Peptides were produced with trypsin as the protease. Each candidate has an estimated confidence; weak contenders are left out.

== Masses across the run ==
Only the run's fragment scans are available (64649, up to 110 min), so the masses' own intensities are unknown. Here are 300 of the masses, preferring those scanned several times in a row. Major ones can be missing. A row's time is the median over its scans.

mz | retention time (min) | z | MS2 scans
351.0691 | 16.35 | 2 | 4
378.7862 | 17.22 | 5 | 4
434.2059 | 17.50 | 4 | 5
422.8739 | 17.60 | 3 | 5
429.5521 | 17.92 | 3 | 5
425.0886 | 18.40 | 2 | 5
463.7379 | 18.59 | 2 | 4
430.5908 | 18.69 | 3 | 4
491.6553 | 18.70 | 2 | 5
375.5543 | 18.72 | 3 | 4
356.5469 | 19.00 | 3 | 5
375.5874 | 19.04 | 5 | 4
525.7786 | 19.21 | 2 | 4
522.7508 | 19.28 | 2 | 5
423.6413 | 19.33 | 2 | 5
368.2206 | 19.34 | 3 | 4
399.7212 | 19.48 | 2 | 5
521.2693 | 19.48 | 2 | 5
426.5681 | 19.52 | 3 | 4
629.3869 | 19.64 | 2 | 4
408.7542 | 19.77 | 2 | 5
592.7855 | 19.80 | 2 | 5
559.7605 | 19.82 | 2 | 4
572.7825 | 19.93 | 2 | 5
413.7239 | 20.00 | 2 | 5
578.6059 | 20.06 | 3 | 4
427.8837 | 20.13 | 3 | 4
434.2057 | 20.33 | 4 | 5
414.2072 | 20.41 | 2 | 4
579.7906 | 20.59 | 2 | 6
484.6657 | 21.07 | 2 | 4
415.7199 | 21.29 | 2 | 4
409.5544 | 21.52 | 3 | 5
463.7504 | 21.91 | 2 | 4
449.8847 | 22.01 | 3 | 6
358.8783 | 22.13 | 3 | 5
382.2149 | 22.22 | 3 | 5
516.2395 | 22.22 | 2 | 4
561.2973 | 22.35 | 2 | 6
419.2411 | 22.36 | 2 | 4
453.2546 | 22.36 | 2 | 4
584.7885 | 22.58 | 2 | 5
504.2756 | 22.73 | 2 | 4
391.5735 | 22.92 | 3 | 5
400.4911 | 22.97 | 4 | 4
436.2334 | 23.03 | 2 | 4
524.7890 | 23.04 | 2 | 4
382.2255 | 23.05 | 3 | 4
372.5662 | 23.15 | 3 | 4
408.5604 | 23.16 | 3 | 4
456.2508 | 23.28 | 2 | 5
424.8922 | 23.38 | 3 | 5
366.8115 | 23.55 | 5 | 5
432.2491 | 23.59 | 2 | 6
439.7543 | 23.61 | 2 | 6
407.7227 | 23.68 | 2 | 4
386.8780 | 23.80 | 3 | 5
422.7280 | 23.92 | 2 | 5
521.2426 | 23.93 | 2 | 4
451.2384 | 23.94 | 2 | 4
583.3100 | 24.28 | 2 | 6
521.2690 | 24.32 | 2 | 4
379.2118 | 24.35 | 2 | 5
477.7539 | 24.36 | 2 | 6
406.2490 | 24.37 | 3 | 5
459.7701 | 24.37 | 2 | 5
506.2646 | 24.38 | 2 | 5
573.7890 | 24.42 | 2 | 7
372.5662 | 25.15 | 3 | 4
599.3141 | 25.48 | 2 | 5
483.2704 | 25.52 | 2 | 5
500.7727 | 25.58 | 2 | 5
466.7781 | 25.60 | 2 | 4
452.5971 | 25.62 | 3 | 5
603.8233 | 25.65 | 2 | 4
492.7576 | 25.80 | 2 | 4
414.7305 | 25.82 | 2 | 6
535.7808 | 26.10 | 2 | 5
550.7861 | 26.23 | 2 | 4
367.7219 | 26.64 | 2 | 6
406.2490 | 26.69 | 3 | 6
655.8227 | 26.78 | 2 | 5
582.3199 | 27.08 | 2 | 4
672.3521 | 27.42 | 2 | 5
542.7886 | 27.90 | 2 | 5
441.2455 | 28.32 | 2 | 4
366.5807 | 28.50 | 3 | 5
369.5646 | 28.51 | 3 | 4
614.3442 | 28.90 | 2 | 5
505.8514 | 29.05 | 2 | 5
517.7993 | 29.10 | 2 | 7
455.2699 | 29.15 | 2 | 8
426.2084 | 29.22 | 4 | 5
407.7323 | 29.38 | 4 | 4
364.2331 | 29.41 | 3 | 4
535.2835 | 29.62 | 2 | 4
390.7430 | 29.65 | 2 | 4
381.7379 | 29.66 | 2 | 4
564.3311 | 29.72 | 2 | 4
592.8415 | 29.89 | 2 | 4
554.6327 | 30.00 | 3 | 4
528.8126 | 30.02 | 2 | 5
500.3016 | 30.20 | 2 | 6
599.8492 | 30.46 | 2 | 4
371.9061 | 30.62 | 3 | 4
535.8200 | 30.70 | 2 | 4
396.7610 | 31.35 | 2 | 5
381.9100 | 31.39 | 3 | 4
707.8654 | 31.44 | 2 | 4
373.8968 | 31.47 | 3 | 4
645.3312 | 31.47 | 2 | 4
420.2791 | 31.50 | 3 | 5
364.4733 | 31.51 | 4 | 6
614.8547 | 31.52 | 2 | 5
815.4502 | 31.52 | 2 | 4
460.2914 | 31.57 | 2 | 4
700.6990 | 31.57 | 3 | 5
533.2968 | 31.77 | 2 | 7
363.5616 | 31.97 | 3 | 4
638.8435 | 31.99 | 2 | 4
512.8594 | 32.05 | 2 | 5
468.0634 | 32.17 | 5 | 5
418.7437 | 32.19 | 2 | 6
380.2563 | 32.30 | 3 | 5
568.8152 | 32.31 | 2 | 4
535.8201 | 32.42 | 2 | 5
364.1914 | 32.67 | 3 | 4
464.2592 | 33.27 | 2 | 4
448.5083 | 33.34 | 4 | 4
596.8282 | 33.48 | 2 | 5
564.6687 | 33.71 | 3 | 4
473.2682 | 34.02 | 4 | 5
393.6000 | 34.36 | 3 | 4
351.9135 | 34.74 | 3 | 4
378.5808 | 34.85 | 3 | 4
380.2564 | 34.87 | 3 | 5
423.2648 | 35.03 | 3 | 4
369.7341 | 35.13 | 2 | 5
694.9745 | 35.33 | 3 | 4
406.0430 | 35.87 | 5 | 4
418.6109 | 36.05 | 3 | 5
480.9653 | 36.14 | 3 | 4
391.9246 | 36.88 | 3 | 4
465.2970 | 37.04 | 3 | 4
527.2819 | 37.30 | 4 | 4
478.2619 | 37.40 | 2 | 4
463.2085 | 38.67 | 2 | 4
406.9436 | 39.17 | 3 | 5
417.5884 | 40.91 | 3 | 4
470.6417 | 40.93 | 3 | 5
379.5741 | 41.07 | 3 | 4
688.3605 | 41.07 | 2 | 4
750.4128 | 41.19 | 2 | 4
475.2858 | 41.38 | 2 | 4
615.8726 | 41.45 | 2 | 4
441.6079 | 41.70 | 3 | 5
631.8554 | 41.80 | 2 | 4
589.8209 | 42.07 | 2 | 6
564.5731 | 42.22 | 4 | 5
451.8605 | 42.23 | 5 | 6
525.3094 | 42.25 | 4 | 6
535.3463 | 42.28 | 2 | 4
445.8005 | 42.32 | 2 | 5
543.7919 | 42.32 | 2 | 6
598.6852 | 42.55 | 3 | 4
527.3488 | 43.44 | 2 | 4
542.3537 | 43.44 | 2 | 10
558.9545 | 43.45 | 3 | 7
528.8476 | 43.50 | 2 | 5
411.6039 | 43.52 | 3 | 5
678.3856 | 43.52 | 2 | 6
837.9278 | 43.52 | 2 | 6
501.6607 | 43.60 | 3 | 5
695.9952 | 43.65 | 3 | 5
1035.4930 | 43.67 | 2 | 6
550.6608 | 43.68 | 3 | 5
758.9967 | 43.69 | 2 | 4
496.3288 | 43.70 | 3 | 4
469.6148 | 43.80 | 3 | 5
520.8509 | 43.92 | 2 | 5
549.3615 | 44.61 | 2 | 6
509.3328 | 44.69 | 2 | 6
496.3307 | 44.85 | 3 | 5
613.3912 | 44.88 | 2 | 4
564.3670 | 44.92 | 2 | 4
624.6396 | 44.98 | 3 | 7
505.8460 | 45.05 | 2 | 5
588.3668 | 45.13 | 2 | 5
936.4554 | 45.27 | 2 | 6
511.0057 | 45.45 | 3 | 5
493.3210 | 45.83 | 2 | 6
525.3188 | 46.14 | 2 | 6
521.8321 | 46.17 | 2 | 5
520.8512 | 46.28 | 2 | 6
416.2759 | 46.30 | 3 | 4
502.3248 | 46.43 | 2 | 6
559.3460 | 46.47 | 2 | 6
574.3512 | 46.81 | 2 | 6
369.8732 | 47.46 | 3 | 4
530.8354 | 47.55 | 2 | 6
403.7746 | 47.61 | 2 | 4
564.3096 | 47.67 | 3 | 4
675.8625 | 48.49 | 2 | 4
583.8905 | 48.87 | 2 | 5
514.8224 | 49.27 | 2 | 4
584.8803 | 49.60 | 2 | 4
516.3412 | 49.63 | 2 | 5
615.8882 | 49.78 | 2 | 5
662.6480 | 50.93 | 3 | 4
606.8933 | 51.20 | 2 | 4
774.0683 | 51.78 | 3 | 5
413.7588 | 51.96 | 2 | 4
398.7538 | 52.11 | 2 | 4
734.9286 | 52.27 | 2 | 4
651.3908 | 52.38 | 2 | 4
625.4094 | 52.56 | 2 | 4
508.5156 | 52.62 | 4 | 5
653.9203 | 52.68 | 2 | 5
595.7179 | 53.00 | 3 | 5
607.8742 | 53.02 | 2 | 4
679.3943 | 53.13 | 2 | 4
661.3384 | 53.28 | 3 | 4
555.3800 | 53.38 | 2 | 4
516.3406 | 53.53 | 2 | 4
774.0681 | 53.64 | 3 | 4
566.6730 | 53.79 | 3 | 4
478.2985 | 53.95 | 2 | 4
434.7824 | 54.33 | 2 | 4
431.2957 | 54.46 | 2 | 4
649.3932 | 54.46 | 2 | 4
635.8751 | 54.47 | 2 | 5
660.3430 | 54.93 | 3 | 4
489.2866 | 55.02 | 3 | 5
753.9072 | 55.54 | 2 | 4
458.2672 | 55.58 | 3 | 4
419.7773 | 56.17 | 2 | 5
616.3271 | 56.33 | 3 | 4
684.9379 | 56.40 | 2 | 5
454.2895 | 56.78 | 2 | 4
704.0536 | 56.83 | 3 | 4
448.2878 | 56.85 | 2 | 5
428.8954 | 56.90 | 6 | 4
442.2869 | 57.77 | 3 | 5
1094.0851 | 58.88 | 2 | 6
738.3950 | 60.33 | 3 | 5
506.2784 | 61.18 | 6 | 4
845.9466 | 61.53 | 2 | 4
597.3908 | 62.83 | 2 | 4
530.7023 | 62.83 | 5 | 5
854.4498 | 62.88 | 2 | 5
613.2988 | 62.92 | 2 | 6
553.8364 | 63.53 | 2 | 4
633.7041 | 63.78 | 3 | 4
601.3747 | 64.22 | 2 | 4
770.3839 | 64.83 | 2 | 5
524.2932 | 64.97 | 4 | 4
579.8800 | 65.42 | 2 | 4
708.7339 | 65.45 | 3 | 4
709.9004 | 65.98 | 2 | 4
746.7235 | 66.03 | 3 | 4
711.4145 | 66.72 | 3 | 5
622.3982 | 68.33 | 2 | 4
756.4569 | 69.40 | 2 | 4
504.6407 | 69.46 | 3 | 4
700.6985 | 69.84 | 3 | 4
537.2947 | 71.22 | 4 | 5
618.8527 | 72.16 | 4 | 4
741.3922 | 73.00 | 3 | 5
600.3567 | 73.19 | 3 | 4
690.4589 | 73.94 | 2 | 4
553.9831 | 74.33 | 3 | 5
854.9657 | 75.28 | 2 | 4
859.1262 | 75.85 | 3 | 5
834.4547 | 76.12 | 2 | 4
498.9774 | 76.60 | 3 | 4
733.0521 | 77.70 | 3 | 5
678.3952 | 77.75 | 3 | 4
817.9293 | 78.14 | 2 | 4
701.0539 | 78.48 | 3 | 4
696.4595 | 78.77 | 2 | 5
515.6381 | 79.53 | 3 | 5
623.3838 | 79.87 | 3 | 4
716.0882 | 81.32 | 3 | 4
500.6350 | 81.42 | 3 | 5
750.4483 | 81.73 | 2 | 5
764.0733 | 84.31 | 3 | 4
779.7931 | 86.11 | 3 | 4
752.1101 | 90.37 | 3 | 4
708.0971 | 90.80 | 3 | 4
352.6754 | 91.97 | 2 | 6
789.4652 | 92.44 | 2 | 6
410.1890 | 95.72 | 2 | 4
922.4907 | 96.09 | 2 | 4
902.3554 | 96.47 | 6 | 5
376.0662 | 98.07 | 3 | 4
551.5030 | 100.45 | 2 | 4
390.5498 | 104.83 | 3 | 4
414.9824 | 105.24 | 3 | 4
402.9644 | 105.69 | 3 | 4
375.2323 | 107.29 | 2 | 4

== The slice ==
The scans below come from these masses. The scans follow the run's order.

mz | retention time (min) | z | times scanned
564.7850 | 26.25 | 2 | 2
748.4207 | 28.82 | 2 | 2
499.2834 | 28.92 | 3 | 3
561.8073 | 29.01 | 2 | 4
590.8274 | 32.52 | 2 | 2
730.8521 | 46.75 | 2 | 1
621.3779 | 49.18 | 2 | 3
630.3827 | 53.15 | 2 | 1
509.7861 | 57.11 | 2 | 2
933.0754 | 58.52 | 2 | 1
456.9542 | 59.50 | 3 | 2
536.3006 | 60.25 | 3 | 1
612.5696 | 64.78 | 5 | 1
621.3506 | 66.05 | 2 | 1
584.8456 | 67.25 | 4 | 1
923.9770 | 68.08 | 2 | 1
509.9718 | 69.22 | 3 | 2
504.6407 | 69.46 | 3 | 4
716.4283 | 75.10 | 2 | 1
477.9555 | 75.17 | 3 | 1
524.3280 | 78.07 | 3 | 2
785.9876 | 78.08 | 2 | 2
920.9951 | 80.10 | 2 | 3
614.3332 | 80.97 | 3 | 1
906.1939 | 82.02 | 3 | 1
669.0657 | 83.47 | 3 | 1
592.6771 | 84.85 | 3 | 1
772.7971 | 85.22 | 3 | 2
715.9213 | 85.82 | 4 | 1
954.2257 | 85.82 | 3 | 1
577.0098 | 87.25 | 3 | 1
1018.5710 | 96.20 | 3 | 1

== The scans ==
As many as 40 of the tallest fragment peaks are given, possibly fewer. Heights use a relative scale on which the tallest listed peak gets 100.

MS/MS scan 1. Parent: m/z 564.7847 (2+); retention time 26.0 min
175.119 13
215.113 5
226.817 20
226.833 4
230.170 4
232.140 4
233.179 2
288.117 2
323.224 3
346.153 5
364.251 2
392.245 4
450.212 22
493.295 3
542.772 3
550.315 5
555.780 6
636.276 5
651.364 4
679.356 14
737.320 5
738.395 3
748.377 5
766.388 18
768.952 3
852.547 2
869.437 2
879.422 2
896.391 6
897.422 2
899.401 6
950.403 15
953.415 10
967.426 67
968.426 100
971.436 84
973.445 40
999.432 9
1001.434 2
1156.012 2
Best hit: [+304.2071]-STGESMGR
Match probability: 0.99
Explained peaks:
175.119  y1+
215.113  y2-NH3+
232.140  y2+
288.117  int(TGE)
346.153  y3-NH3+
364.251  a1+
392.245  b1+
450.212  y4+
493.295  b2+
550.315  b3+
555.780  parent-H2O++
636.276  y6+
651.364  a4+
679.356  b4+
737.320  y7+
738.395  a5+
748.377  b5-H2O+
766.388  b5+
869.437  a6+
879.422  b6-H2O+
897.422  b6+

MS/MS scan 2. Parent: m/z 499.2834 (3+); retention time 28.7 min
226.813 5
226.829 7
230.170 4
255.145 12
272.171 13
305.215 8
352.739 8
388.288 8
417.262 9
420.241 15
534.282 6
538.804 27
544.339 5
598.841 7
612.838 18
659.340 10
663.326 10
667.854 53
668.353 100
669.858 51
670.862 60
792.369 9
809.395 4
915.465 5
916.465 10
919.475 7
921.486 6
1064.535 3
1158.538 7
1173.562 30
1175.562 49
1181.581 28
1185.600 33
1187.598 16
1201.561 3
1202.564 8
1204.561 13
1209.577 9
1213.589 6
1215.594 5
Best hit: [+304.2071]-DNEEK[+304.2071]PR
Match probability: 0.99
Explained peaks:
255.145  y2-NH3+
272.171  y2+
305.215  intact tag
352.739  y3++
417.262  y4++
420.241  b1+
534.282  b2+
538.804  y6++
612.838  b5++
663.326  b3+
792.369  b4+

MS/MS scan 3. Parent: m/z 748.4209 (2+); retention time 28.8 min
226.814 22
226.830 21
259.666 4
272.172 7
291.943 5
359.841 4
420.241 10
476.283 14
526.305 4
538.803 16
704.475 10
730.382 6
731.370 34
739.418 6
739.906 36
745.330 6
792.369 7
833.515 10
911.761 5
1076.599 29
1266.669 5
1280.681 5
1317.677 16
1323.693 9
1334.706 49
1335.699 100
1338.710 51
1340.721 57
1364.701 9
Same neutral mass as scan 2, in a different charge state and at about the same time. Recurring here: scan 2's b1+, b4+, y2+ and y6++.
Best hit: [+304.2071]-DNEEK[+304.2071]PR
Match probability: 0.95
Explained peaks:
272.172  y2+
420.241  b1+
538.803  y6++
704.475  y3+
739.418  parent-H2O++
739.906  parent-NH3++
792.369  b4+
833.515  y4+
1076.599  y6+

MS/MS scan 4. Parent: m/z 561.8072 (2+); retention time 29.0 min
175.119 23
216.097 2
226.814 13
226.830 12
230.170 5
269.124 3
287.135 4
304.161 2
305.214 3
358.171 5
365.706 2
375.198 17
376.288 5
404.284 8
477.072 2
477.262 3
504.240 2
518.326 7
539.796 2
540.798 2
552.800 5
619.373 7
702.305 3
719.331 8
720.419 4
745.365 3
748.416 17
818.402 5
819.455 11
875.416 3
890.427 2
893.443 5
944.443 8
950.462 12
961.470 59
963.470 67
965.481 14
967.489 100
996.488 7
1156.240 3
Best hit: [+304.2071]-VNTEAER
Match probability: 0.99
Explained peaks:
175.119  y1+
287.135  y2-NH3+
304.161  y2+
305.214  intact tag
358.171  y3-NH3+
375.198  y3+
376.288  a1+
404.284  b1+
504.240  y4+
518.326  b2+
552.800  parent-H2O++
619.373  b3+
702.305  y6-NH3+
719.331  y6+
720.419  a4+
748.416  b4+
819.455  b5+

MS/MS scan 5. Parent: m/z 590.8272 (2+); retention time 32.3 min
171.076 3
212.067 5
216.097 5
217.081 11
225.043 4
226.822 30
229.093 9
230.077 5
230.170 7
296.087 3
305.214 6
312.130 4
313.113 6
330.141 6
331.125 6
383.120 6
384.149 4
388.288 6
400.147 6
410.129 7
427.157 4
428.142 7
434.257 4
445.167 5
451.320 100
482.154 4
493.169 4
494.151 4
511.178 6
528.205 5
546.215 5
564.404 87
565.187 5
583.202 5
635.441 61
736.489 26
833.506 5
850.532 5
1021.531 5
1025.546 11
Best hit: TDNNTALK[+304.2071]
Match probability: 0.99
Explained peaks:
216.097  int(NT)
217.081  b2+
229.093  int(NN)
230.077  int(DN)
305.214  intact tag
312.130  int(NNT-H2O)
313.113  b3-H2O+
330.141  int(NNT)
331.125  b3+
427.157  b4-H2O+
428.142  b4-NH3+
445.167  b4+
451.320  y1+
528.205  b5-H2O+
546.215  b5+
564.404  y2+
635.441  y3+
736.489  y4+
833.506  y5-NH3+
850.532  y5+

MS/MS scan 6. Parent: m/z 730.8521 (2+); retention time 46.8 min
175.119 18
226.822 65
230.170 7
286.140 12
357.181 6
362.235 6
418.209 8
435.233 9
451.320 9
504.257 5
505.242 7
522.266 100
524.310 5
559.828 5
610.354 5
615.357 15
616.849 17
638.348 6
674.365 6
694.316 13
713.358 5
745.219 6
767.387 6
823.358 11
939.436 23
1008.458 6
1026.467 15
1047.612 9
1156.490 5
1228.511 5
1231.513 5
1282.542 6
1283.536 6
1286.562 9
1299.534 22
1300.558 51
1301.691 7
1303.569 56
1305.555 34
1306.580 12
Best hit: [+304.2071]-GFEEGDSPYR
Match probability: 0.99
Explained peaks:
175.119  y1+
362.235  b1+
418.209  y3-NH3+
435.233  y3+
504.257  y4-H2O+
505.242  y4-NH3+
522.266  y4+
610.354  a3+
638.348  b3+
694.316  y6+
767.387  b4+
823.358  y7+
939.436  b6+
1008.458  b7-H2O+
1026.467  b7+

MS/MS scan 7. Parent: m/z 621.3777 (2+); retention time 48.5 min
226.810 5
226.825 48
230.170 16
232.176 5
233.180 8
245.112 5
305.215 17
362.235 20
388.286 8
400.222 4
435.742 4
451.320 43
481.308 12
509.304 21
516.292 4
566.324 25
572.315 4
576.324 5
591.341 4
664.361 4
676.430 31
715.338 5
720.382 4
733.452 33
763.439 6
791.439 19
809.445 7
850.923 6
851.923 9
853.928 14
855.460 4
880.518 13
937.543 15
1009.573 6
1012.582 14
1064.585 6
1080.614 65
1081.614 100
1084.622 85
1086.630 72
Best hit: [+304.2071]-GFGS[-18.0106]VGK[+304.2071]
Match probability: 0.85
Explained peaks:
305.215  intact tag
362.235  b1+
451.320  y1+
481.308  a2+
509.304  b2+
566.324  b3+
676.430  y4+
733.452  y5+
763.439  a6+
791.439  b6+
880.518  y6+

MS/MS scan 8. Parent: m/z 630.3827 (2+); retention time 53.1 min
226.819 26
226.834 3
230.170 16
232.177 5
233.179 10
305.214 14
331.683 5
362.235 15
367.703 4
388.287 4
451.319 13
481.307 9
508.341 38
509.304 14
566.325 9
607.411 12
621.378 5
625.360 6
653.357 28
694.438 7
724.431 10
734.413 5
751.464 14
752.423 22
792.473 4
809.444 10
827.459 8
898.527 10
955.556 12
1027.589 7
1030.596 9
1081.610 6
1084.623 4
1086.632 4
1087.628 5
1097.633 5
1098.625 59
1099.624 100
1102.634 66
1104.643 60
Compared with scan 7, the neutral mass is about 18.01 Da heavier. Recurring here: that scan's b1+, b2+, b3+ and y1+. Moved by the same mass: scan 7's b6+ to 809.444, y4+ to 694.438, y5+ to 751.464, y6+ to 898.527.
Best hit: [+304.2071]-GFGSVGK[+304.2071]
Match probability: 0.99
Explained peaks:
305.214  intact tag
362.235  b1+
451.319  y1+
481.307  a2+
508.341  y2+
509.304  b2+
566.325  b3+
607.411  y3+
621.378  parent-H2O++
625.360  a4+
653.357  b4+
694.438  y4+
724.431  a5+
734.413  b5-H2O+
751.464  y5+
752.423  b5+
809.444  b6+
898.527  y6+

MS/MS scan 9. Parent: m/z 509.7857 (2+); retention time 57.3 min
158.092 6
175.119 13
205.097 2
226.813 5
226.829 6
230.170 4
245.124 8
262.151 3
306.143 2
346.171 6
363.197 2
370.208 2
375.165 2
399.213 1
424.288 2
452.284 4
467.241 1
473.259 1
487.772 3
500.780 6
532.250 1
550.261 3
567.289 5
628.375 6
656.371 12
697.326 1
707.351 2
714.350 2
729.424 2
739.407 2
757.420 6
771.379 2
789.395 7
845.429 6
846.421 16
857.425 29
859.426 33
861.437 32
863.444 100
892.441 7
Best hit: unidentified

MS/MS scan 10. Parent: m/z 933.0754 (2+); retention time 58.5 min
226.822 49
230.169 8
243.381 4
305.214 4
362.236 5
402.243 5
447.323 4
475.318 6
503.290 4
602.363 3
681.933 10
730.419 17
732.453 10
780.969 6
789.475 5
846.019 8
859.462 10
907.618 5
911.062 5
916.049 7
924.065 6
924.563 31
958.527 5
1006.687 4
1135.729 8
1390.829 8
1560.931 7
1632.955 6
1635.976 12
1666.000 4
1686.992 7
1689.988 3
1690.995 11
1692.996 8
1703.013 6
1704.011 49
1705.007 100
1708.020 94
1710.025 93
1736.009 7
Best hit: [+304.2071]-GIK[+304.2071]VEQVTNLR
Match probability: 0.99
Explained peaks:
305.214  intact tag
362.236  b1+
402.243  y3+
447.323  a2+
475.318  b2+
503.290  y4+
602.363  y5+
681.933  b7++
730.419  y6+
732.453  b8++
780.969  b9-NH3++
789.475  b9++
846.019  b10++
859.462  y7+
907.618  b3+
924.065  parent-H2O++
924.563  parent-NH3++
958.527  y8+
1006.687  b4+
1135.729  b5+
1390.829  y9+
1560.931  b9-NH3+

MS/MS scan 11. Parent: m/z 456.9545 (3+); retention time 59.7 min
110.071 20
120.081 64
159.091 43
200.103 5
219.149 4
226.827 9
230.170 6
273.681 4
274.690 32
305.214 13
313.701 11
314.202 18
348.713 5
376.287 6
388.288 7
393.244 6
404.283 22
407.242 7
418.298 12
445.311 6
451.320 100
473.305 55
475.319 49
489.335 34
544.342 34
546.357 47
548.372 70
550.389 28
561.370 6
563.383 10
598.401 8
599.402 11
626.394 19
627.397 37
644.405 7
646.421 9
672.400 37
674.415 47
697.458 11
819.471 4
Best hit: [+304.2071]-VAAQFPK[+304.2071]
Match probability: 0.98
Explained peaks:
120.081  immonium F
200.103  int(AQ)
274.690  y2++
305.214  intact tag
376.287  a1+
404.283  b1+
451.320  y1+
475.319  b2+
546.357  b3+
548.372  y2+
646.421  a4+
674.415  b4+

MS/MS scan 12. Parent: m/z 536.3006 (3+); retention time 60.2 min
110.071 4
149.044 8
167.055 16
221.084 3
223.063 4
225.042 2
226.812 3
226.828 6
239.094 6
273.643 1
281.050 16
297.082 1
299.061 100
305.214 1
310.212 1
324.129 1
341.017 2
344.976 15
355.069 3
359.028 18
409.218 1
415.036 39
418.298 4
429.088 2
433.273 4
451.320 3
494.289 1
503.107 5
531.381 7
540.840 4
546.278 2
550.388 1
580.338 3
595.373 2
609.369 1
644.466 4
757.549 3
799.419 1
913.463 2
Best hit: [+304.2071]-ILILHADHEQN
Match probability: 0.75
Explained peaks:
110.071  immonium H
305.214  intact tag
418.298  b1+
531.381  b2+
540.840  b7++
609.369  b8++
644.466  b3+
757.549  b4+

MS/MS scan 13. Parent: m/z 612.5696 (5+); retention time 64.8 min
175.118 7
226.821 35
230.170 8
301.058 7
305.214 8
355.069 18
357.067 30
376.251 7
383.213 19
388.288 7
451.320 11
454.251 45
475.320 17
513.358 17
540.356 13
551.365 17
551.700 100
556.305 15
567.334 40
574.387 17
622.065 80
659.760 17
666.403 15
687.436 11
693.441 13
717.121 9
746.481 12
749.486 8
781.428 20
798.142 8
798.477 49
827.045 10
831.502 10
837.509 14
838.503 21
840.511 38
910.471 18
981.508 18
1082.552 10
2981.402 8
Best hit: [+304.2071]-AVVVK[+304.2071]K[+304.2071]DPNLTAEDVIAHAR
Match probability: 0.99
Explained peaks:
175.118  y1+
305.214  intact tag
376.251  b1+
383.213  y3+
454.251  y4+
475.320  b2+
513.358  b6+++
551.700  b7+++
567.334  y5+
574.387  b3+
622.065  b9+++
659.760  b10+++
666.403  y6+
693.441  b11+++
717.121  b12+++
781.428  y7+
798.477  b14+++
827.045  b7++
831.502  b15+++
910.471  y8+
981.508  y9+
1082.552  y10+

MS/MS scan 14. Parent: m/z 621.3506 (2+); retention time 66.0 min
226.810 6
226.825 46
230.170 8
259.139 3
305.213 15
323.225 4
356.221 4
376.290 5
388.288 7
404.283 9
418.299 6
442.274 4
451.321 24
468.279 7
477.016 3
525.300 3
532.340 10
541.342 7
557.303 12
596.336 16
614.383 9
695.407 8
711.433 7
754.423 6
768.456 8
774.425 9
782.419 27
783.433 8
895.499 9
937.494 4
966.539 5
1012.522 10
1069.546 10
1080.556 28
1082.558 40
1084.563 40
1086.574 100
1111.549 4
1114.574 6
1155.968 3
Best hit: [+304.2071]-YGAWLATR
Match probability: 0.99
Explained peaks:
259.139  y2-NH3+
305.213  intact tag
442.274  y4-H2O+
468.279  b1+
525.300  b2+
596.336  b3+
754.423  a4+
774.425  y7+
782.419  b4+
895.499  b5+
966.539  b6+

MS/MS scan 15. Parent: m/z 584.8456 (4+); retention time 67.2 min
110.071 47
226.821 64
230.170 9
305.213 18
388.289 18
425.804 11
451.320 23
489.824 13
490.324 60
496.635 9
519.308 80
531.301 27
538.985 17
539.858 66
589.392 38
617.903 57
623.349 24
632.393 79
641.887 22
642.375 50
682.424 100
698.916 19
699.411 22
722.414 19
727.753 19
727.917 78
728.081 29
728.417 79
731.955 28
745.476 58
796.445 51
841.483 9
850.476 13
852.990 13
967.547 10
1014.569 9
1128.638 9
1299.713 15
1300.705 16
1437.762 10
Best hit: [+304.2071]-VDLLHGDK[+304.2071]QVYTLAR
Match probability: 0.99
Explained peaks:
110.071  immonium H
305.213  intact tag
519.308  b2+
531.301  y11+++
538.985  b9+++
623.349  y5+
632.393  b3+
641.887  y8++
699.411  y9++
722.414  y6+
727.917  y10++
728.417  y10++ isotope
745.476  b4+
796.445  y11++
850.476  y7+
852.990  y12++

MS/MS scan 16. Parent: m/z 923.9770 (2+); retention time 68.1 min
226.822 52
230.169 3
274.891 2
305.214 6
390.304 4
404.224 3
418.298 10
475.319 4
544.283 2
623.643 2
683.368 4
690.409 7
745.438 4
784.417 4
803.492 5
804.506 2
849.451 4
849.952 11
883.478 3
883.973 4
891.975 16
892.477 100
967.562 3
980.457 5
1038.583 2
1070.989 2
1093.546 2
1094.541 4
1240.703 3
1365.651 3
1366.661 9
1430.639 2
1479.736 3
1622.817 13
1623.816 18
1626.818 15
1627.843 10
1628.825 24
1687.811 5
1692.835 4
Best hit: [+304.2071]-LGSQIYAM[+15.9949]AGMQTR
Match probability: 0.50
Could also be: [+304.2071]-LGSQIYAMAGM[+15.9949]QTR, probability 0.40
Same sequence; the site is what is uncertain.
Explained peaks, assuming the first:
305.214  intact tag
390.304  a1+
404.224  y3+
418.298  b1+
475.319  b2+
690.409  b4+
803.492  b5+
891.975  parent-CH4SO++
980.457  y9-CH4SO+
1093.546  y10-CH4SO+
1365.651  y13-CH4SO+

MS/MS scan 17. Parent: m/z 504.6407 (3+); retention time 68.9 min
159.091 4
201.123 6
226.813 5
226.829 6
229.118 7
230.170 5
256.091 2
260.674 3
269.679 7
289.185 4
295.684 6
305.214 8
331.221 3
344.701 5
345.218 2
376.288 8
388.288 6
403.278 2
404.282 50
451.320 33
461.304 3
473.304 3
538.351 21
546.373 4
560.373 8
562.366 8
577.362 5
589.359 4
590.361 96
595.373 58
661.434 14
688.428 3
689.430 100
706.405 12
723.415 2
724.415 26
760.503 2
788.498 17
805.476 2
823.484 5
Best hit: [+304.2071]-VWVVEGSK[+304.2071]
Match probability: 0.99
Explained peaks:
159.091  immonium W
201.123  int(VE-CO)
229.118  int(VE)
260.674  y2-H2O++
269.679  y2++
289.185  y3-H2O++
305.214  intact tag
376.288  a1+
404.282  b1+
451.320  y1+
538.351  y2+
562.366  a2+
577.362  y3-H2O+
590.361  b2+
595.373  y3+
661.434  a3+
689.430  b3+
706.405  y4-H2O+
724.415  y4+
760.503  a4+
788.498  b4+
805.476  y5-H2O+
823.484  y5+

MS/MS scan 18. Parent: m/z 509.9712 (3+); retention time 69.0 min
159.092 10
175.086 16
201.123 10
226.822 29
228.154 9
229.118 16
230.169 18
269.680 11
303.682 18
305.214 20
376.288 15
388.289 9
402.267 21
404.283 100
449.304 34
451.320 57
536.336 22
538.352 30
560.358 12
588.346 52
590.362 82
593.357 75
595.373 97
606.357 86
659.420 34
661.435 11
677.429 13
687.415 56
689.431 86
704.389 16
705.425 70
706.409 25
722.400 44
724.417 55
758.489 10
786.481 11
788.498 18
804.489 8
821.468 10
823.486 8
Relative to scan 17, this peptide measures about 15.99 Da heavier. Recurring here: scan 17's b1+, y1+, y2+, y2++, y3+, y4+ and y5+. Moved by the same mass: that scan's b2+ to 606.357, b3+ to 705.425, b4+ to 804.489.
Best hit: [+304.2071]-VW[+15.9949]VVEGSK[+304.2071]
Match probability: 0.75
Explained peaks:
159.092  immonium W
201.123  int(VE-CO)
229.118  int(VE)
269.680  y2++
305.214  intact tag
376.288  a1+
404.283  b1+
451.320  y1+
538.352  y2+
588.346  b2-H2O+
595.373  y3+
606.357  b2+
677.429  a3+
687.415  b3-H2O+
705.425  b3+
706.409  y4-H2O+
724.417  y4+
786.481  b4-H2O+
804.489  b4+
823.486  y5+

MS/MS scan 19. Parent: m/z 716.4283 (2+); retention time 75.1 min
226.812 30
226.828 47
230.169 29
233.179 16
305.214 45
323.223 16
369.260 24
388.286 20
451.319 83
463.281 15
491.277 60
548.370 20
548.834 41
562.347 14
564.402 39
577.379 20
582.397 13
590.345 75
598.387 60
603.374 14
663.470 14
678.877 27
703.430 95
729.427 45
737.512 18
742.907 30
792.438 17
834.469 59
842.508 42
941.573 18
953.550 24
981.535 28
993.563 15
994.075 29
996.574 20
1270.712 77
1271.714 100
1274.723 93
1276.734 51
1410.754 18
Best hit: [+304.2071]-GEVLMFK[+304.2071]
Match probability: 0.99
Explained peaks:
305.214  intact tag
451.319  y1+
463.281  a2+
491.277  b2+
562.347  a3+
590.345  b3+
598.387  y2+
703.430  b4+
729.427  y3+
834.469  b5+
842.508  y4+
941.573  y5+
981.535  b6+

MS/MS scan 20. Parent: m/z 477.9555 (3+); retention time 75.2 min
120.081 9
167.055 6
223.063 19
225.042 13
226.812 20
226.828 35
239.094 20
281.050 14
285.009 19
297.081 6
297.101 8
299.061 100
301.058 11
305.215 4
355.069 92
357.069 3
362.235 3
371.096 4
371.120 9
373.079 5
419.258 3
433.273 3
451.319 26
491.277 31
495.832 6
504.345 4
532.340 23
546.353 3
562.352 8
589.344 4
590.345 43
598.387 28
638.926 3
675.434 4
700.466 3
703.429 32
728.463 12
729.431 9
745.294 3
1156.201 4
The same neutral mass as scan 19, at another charge and at about the same time. The peaks in common include that scan's b2+, b3+, b4+, y1+, y2+ and y3+.
Best hit: [+304.2071]-GEVLMFK[+304.2071]
Match probability: 0.99
Explained peaks:
120.081  immonium F
305.215  intact tag
362.235  b1+
451.319  y1+
491.277  b2+
562.352  a3+
590.345  b3+
598.387  y2+
675.434  a4+
703.429  b4+
729.431  y3+

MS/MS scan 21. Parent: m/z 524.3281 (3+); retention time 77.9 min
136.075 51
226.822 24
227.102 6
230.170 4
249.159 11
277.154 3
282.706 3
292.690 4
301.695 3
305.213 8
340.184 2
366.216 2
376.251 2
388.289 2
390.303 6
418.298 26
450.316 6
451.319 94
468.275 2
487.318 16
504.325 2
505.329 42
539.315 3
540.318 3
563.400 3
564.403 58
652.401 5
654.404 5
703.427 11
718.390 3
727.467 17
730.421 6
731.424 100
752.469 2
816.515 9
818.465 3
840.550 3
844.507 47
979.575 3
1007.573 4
Best hit: [+304.2071]-ISPELYLK[+304.2071]
Match probability: 0.99
Explained peaks:
136.075  immonium Y
227.102  int(PE)
249.159  int(LY-CO)
277.154  int(LY)
282.706  y2++
305.213  intact tag
340.184  int(PEL)
390.303  a1+
418.298  b1+
451.319  y1+
487.318  b2-H2O+
505.329  b2+
564.403  y2+
703.427  a4+
727.467  y3+
731.424  b4+
816.515  a5+
840.550  y4+
844.507  b5+
979.575  a6+
1007.573  b6+

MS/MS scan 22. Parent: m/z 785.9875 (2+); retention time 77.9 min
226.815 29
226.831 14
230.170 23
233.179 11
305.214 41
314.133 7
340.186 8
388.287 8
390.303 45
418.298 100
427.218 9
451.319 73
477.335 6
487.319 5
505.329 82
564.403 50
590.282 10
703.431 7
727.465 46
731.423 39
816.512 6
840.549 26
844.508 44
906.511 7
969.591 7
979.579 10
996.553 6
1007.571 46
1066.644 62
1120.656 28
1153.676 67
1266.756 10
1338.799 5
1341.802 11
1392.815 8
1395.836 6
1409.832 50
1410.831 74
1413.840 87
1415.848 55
The same neutral mass as scan 21, at another charge and at about the same time. Shared peaks include that scan's b2+, b4+, b5+, b6+, y1+, y2+, y3+ and y4+.
Best hit: [+304.2071]-ISPELYLK[+304.2071]
Match probability: 0.99
Explained peaks:
305.214  intact tag
314.133  int(SPE)
340.186  int(PEL)
390.303  a1+
418.298  b1+
427.218  int(SPEL)
451.319  y1+
477.335  a2+
487.319  b2-H2O+
505.329  b2+
564.403  y2+
703.431  a4+
727.465  y3+
731.423  b4+
816.512  a5+
840.549  y4+
844.508  b5+
969.591  y5+
979.579  a6+
1007.571  b6+
1066.644  y6+
1120.656  b7+
1153.676  y7+

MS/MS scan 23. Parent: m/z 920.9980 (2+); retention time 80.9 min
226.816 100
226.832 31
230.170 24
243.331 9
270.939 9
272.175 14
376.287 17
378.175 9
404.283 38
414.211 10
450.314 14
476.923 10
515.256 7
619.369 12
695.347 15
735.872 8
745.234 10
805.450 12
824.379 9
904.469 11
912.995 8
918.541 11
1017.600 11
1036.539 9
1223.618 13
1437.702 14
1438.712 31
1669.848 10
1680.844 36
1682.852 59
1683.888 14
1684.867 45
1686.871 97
Best hit: [+304.2071]-VSQWLVEYTQQR
Match probability: 0.99
Explained peaks:
376.287  a1+
404.283  b1+
414.211  y3-NH3+
515.256  y4-NH3+
619.369  b3+
695.347  y5+
805.450  b4+
824.379  y6+
918.541  b5+
1017.600  b6+
1036.539  y8+
1437.702  y11+

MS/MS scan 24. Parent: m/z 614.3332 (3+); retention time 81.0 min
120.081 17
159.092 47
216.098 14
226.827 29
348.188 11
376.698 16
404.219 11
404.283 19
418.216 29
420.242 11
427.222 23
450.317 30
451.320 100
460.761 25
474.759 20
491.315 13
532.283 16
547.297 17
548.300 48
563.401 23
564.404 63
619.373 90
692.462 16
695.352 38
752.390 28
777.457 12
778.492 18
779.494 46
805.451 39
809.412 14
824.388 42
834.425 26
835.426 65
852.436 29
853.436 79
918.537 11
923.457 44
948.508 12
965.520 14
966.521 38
The same neutral mass as scan 23, at another charge and at about the same time. Recurring here: scan 23's b1+, b3+, b4+, b5+, y5+ and y6+.
Best hit: [+304.2071]-VSQWLVEYTQQR
Match probability: 0.99
Explained peaks:
159.092  immonium W
404.283  b1+
491.315  b2+
532.283  y4+
619.373  b3+
695.352  y5+
777.457  a4+
805.451  b4+
824.388  y6+
918.537  b5+
923.457  y7+

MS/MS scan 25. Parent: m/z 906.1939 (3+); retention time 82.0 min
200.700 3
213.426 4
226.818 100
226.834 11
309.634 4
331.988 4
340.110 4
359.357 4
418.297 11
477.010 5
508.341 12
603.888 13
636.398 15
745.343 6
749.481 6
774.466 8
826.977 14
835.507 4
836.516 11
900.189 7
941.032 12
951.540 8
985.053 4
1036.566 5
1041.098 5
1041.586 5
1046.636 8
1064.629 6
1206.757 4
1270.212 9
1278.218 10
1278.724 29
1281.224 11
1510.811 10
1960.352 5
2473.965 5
Best hit: [+304.2071]-LLNEK[+304.2071]PFSDLDSIQGK[+304.2071]
Match probability: 0.99
Explained peaks:
418.297  b1+
508.341  y2+
603.888  b5++
636.398  y3+
749.481  y4+
774.466  b4+
826.977  b9++
836.516  y5+
900.189  parent-H2O+++
941.032  b11++
951.540  y6+
1041.098  b13++
1064.629  y7+
1206.757  b5+
1510.811  y11+

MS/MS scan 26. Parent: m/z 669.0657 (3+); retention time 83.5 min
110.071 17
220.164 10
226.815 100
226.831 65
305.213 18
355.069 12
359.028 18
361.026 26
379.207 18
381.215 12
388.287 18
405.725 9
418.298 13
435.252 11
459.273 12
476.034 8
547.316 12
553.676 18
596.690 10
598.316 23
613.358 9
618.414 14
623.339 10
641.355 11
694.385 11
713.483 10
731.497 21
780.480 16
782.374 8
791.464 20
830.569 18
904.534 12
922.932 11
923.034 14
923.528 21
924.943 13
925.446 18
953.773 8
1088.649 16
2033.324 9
Best hit: [+304.2071]-LLSLVEEHK[+304.2071]ESI
Match probability: 0.99
Explained peaks:
110.071  immonium H
305.213  intact tag
418.298  b1+
459.273  y5++
613.358  b8++
618.414  b3+
694.385  y9++
713.483  b4-H2O+
731.497  b4+
780.480  y4+
830.569  b5+
1088.649  b7+

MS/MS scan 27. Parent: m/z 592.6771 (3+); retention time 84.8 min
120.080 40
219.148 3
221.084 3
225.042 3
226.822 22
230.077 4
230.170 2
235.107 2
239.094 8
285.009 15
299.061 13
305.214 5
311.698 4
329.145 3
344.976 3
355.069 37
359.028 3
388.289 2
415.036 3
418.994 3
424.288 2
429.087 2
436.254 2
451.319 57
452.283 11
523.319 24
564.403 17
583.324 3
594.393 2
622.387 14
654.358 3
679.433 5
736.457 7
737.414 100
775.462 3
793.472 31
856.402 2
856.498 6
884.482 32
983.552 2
Best hit: [+304.2071]-FAVDFVGGDLK[+304.2071]
Match probability: 0.99
Explained peaks:
120.080  immonium F
230.077  int(GGD)
305.214  intact tag
329.145  int(VGGD)
424.288  a1+
451.319  y1+
452.283  b1+
523.319  b2+
564.403  y2+
594.393  a3+
622.387  b3+
654.358  y10-NH3++
679.433  y3+
736.457  y4+
737.414  b4+
775.462  y5-H2O+
793.472  y5+
884.482  b5+
983.552  b6+

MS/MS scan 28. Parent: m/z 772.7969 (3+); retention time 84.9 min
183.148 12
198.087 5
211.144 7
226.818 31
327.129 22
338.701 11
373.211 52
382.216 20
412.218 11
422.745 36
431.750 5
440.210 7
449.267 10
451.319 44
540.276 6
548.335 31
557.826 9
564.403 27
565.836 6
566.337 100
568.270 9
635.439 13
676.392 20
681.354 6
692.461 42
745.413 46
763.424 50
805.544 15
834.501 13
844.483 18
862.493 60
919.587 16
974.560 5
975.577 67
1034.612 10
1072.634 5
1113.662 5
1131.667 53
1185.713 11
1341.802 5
Best hit: [+304.2071]-GSVQSVLPIPNDLGAIK[+304.2071]
Match probability: 0.98
Explained peaks:
183.148  int(LP-CO)
211.144  int(LP)
327.129  int(PND)
440.210  int(IPND)
449.267  b2+
451.319  y1+
548.335  b3+
557.826  y8-NH3++
564.403  y2+
566.337  y8++
568.270  int(PNDLGA)
635.439  y3+
676.392  b4+
692.461  y4+
745.413  b5-H2O+
763.424  b5+
805.544  y5+
834.501  a6+
844.483  b6-H2O+
862.493  b6+
975.577  b7+
1034.612  y7+
1072.634  b8+
1113.662  y8-H2O+
1131.667  y8+
1185.713  b9+
1341.802  y10+

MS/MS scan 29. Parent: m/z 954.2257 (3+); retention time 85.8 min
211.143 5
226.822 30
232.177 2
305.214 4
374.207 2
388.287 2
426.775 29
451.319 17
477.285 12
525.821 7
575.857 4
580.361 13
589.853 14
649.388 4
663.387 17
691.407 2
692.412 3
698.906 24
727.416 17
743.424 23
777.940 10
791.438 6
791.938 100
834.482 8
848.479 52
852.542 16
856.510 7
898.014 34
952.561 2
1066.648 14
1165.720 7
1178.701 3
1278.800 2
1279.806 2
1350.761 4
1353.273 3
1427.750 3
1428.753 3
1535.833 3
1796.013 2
Best hit: [+304.2071]-K[+304.2071]DPTQFAGEIVLPLYEK[+304.2071]
Match probability: 0.50
Could also be: [+304.2071]-K[+304.2071]DPTQFAGELVLPLYEK[+304.2071], probability 0.50
These differ only by I and L, which have the same mass.
Explained peaks, assuming the first:
211.143  int(LP)
305.214  intact tag
374.207  int(PLY)
426.775  b2++
451.319  y1+
477.285  y5++
525.821  b4++
580.361  y2+
589.853  b5++
663.387  b6++
698.906  b7++
727.416  b8++
743.424  y3+
791.938  b9++
848.479  b10++
852.542  b2+
856.510  y4+
898.014  b11++
1066.648  y6+
1165.720  y7+
1178.701  b5+
1278.800  y8+
1279.806  y8+ isotope

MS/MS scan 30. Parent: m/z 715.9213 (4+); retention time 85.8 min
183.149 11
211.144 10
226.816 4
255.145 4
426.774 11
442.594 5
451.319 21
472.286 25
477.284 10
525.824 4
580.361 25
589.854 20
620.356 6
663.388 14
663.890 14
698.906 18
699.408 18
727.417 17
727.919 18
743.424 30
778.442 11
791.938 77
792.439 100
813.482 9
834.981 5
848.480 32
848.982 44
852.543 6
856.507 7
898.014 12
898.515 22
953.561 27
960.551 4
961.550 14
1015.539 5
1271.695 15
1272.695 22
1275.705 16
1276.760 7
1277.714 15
Best hit: [+304.2071]-K[+304.2071]DPTQFAGEIVLPLYEK[+304.2071]
Match probability: 0.50
Could also be: [+304.2071]-K[+304.2071]DPTQFAGELVLPLYEK[+304.2071], probability 0.50
These differ only by I and L, which have the same mass.
Explained peaks, assuming the first:
183.149  int(LP-CO)
211.144  int(LP)
426.774  b2++
451.319  y1+
477.284  y5++
525.824  b4++
580.361  y2+
589.854  b5++
663.388  b6++
663.890  b6++ isotope
698.906  b7++
699.408  b7++ isotope
727.417  b8++
727.919  b8++ isotope
743.424  y3+
791.938  b9++
792.439  b9++ isotope
848.480  b10++
848.982  b10++ isotope
852.543  b2+
856.507  y4+
898.014  b11++
898.515  b11++ isotope
953.561  y5+
Likely interfering peptide: [+304.2071]-LSDLLDLSPR (2+, m/z 716.92): y4+ 472.286, b3+ 620.356, y7+ 813.482, b6+ 961.550, y9+ 1015.539

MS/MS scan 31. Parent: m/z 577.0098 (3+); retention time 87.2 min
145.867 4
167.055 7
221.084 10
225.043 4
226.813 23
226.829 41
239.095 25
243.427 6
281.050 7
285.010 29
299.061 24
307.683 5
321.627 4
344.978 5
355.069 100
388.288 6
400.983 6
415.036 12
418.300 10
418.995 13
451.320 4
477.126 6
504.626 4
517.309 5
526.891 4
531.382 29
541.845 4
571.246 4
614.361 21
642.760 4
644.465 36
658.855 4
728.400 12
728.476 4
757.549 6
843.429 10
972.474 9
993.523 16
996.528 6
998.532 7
Best hit: [+304.2071]-LLLIEDNPLTQR
Match probability: 0.99
Explained peaks:
307.683  y5++
418.300  b1+
517.309  y4+
531.382  b2+
614.361  y5+
644.465  b3+
728.400  y6+
757.549  b4+
843.429  y7+
972.474  y8+

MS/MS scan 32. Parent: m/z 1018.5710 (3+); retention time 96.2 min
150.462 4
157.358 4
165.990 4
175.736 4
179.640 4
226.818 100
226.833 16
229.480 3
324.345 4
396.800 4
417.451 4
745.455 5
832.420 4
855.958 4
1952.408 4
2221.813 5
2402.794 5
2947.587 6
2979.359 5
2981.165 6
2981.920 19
Best hit: not identified

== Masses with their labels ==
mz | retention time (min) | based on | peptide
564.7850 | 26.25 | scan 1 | [+304.2071]-STGESMGR
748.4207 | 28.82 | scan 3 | [+304.2071]-DNEEK[+304.2071]PR
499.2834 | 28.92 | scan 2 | [+304.2071]-DNEEK[+304.2071]PR
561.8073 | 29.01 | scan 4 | [+304.2071]-VNTEAER
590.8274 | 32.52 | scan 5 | TDNNTALK[+304.2071]
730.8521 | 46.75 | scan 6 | [+304.2071]-GFEEGDSPYR
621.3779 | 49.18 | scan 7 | [+304.2071]-GFGS[-18.0106]VGK[+304.2071]
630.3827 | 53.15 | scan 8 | [+304.2071]-GFGSVGK[+304.2071]
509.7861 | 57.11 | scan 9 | not assigned
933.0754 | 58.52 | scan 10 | [+304.2071]-GIK[+304.2071]VEQVTNLR
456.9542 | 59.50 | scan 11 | [+304.2071]-VAAQFPK[+304.2071]
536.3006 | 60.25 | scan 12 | [+304.2071]-ILILHADHEQN (uncertain)
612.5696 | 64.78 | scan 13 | [+304.2071]-AVVVK[+304.2071]K[+304.2071]DPNLTAEDVIAHAR
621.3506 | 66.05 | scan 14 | [+304.2071]-YGAWLATR
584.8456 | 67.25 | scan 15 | [+304.2071]-VDLLHGDK[+304.2071]QVYTLAR
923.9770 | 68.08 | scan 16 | [+304.2071]-LGSQIYAM[+15.9949]AGMQTR (site uncertain)
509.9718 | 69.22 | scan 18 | [+304.2071]-VW[+15.9949]VVEGSK[+304.2071] (uncertain)
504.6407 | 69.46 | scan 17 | [+304.2071]-VWVVEGSK[+304.2071]
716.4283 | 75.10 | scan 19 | [+304.2071]-GEVLMFK[+304.2071]
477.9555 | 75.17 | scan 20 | [+304.2071]-GEVLMFK[+304.2071]
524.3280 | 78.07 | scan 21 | [+304.2071]-ISPELYLK[+304.2071]
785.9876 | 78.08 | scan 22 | [+304.2071]-ISPELYLK[+304.2071]
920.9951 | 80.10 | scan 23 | [+304.2071]-VSQWLVEYTQQR
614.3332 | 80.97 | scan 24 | [+304.2071]-VSQWLVEYTQQR
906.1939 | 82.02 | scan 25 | [+304.2071]-LLNEK[+304.2071]PFSDLDSIQGK[+304.2071]
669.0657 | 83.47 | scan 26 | [+304.2071]-LLSLVEEHK[+304.2071]ESI
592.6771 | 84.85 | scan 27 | [+304.2071]-FAVDFVGGDLK[+304.2071]
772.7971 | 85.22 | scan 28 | [+304.2071]-GSVQSVLPIPNDLGAIK[+304.2071]
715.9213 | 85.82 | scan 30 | [+304.2071]-K[+304.2071]DPTQFAGEIVLPLYEK[+304.2071] (I or L uncertain)
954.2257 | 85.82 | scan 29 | [+304.2071]-K[+304.2071]DPTQFAGEIVLPLYEK[+304.2071] (I or L uncertain)
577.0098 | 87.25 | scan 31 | [+304.2071]-LLLIEDNPLTQR
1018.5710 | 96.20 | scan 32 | not assigned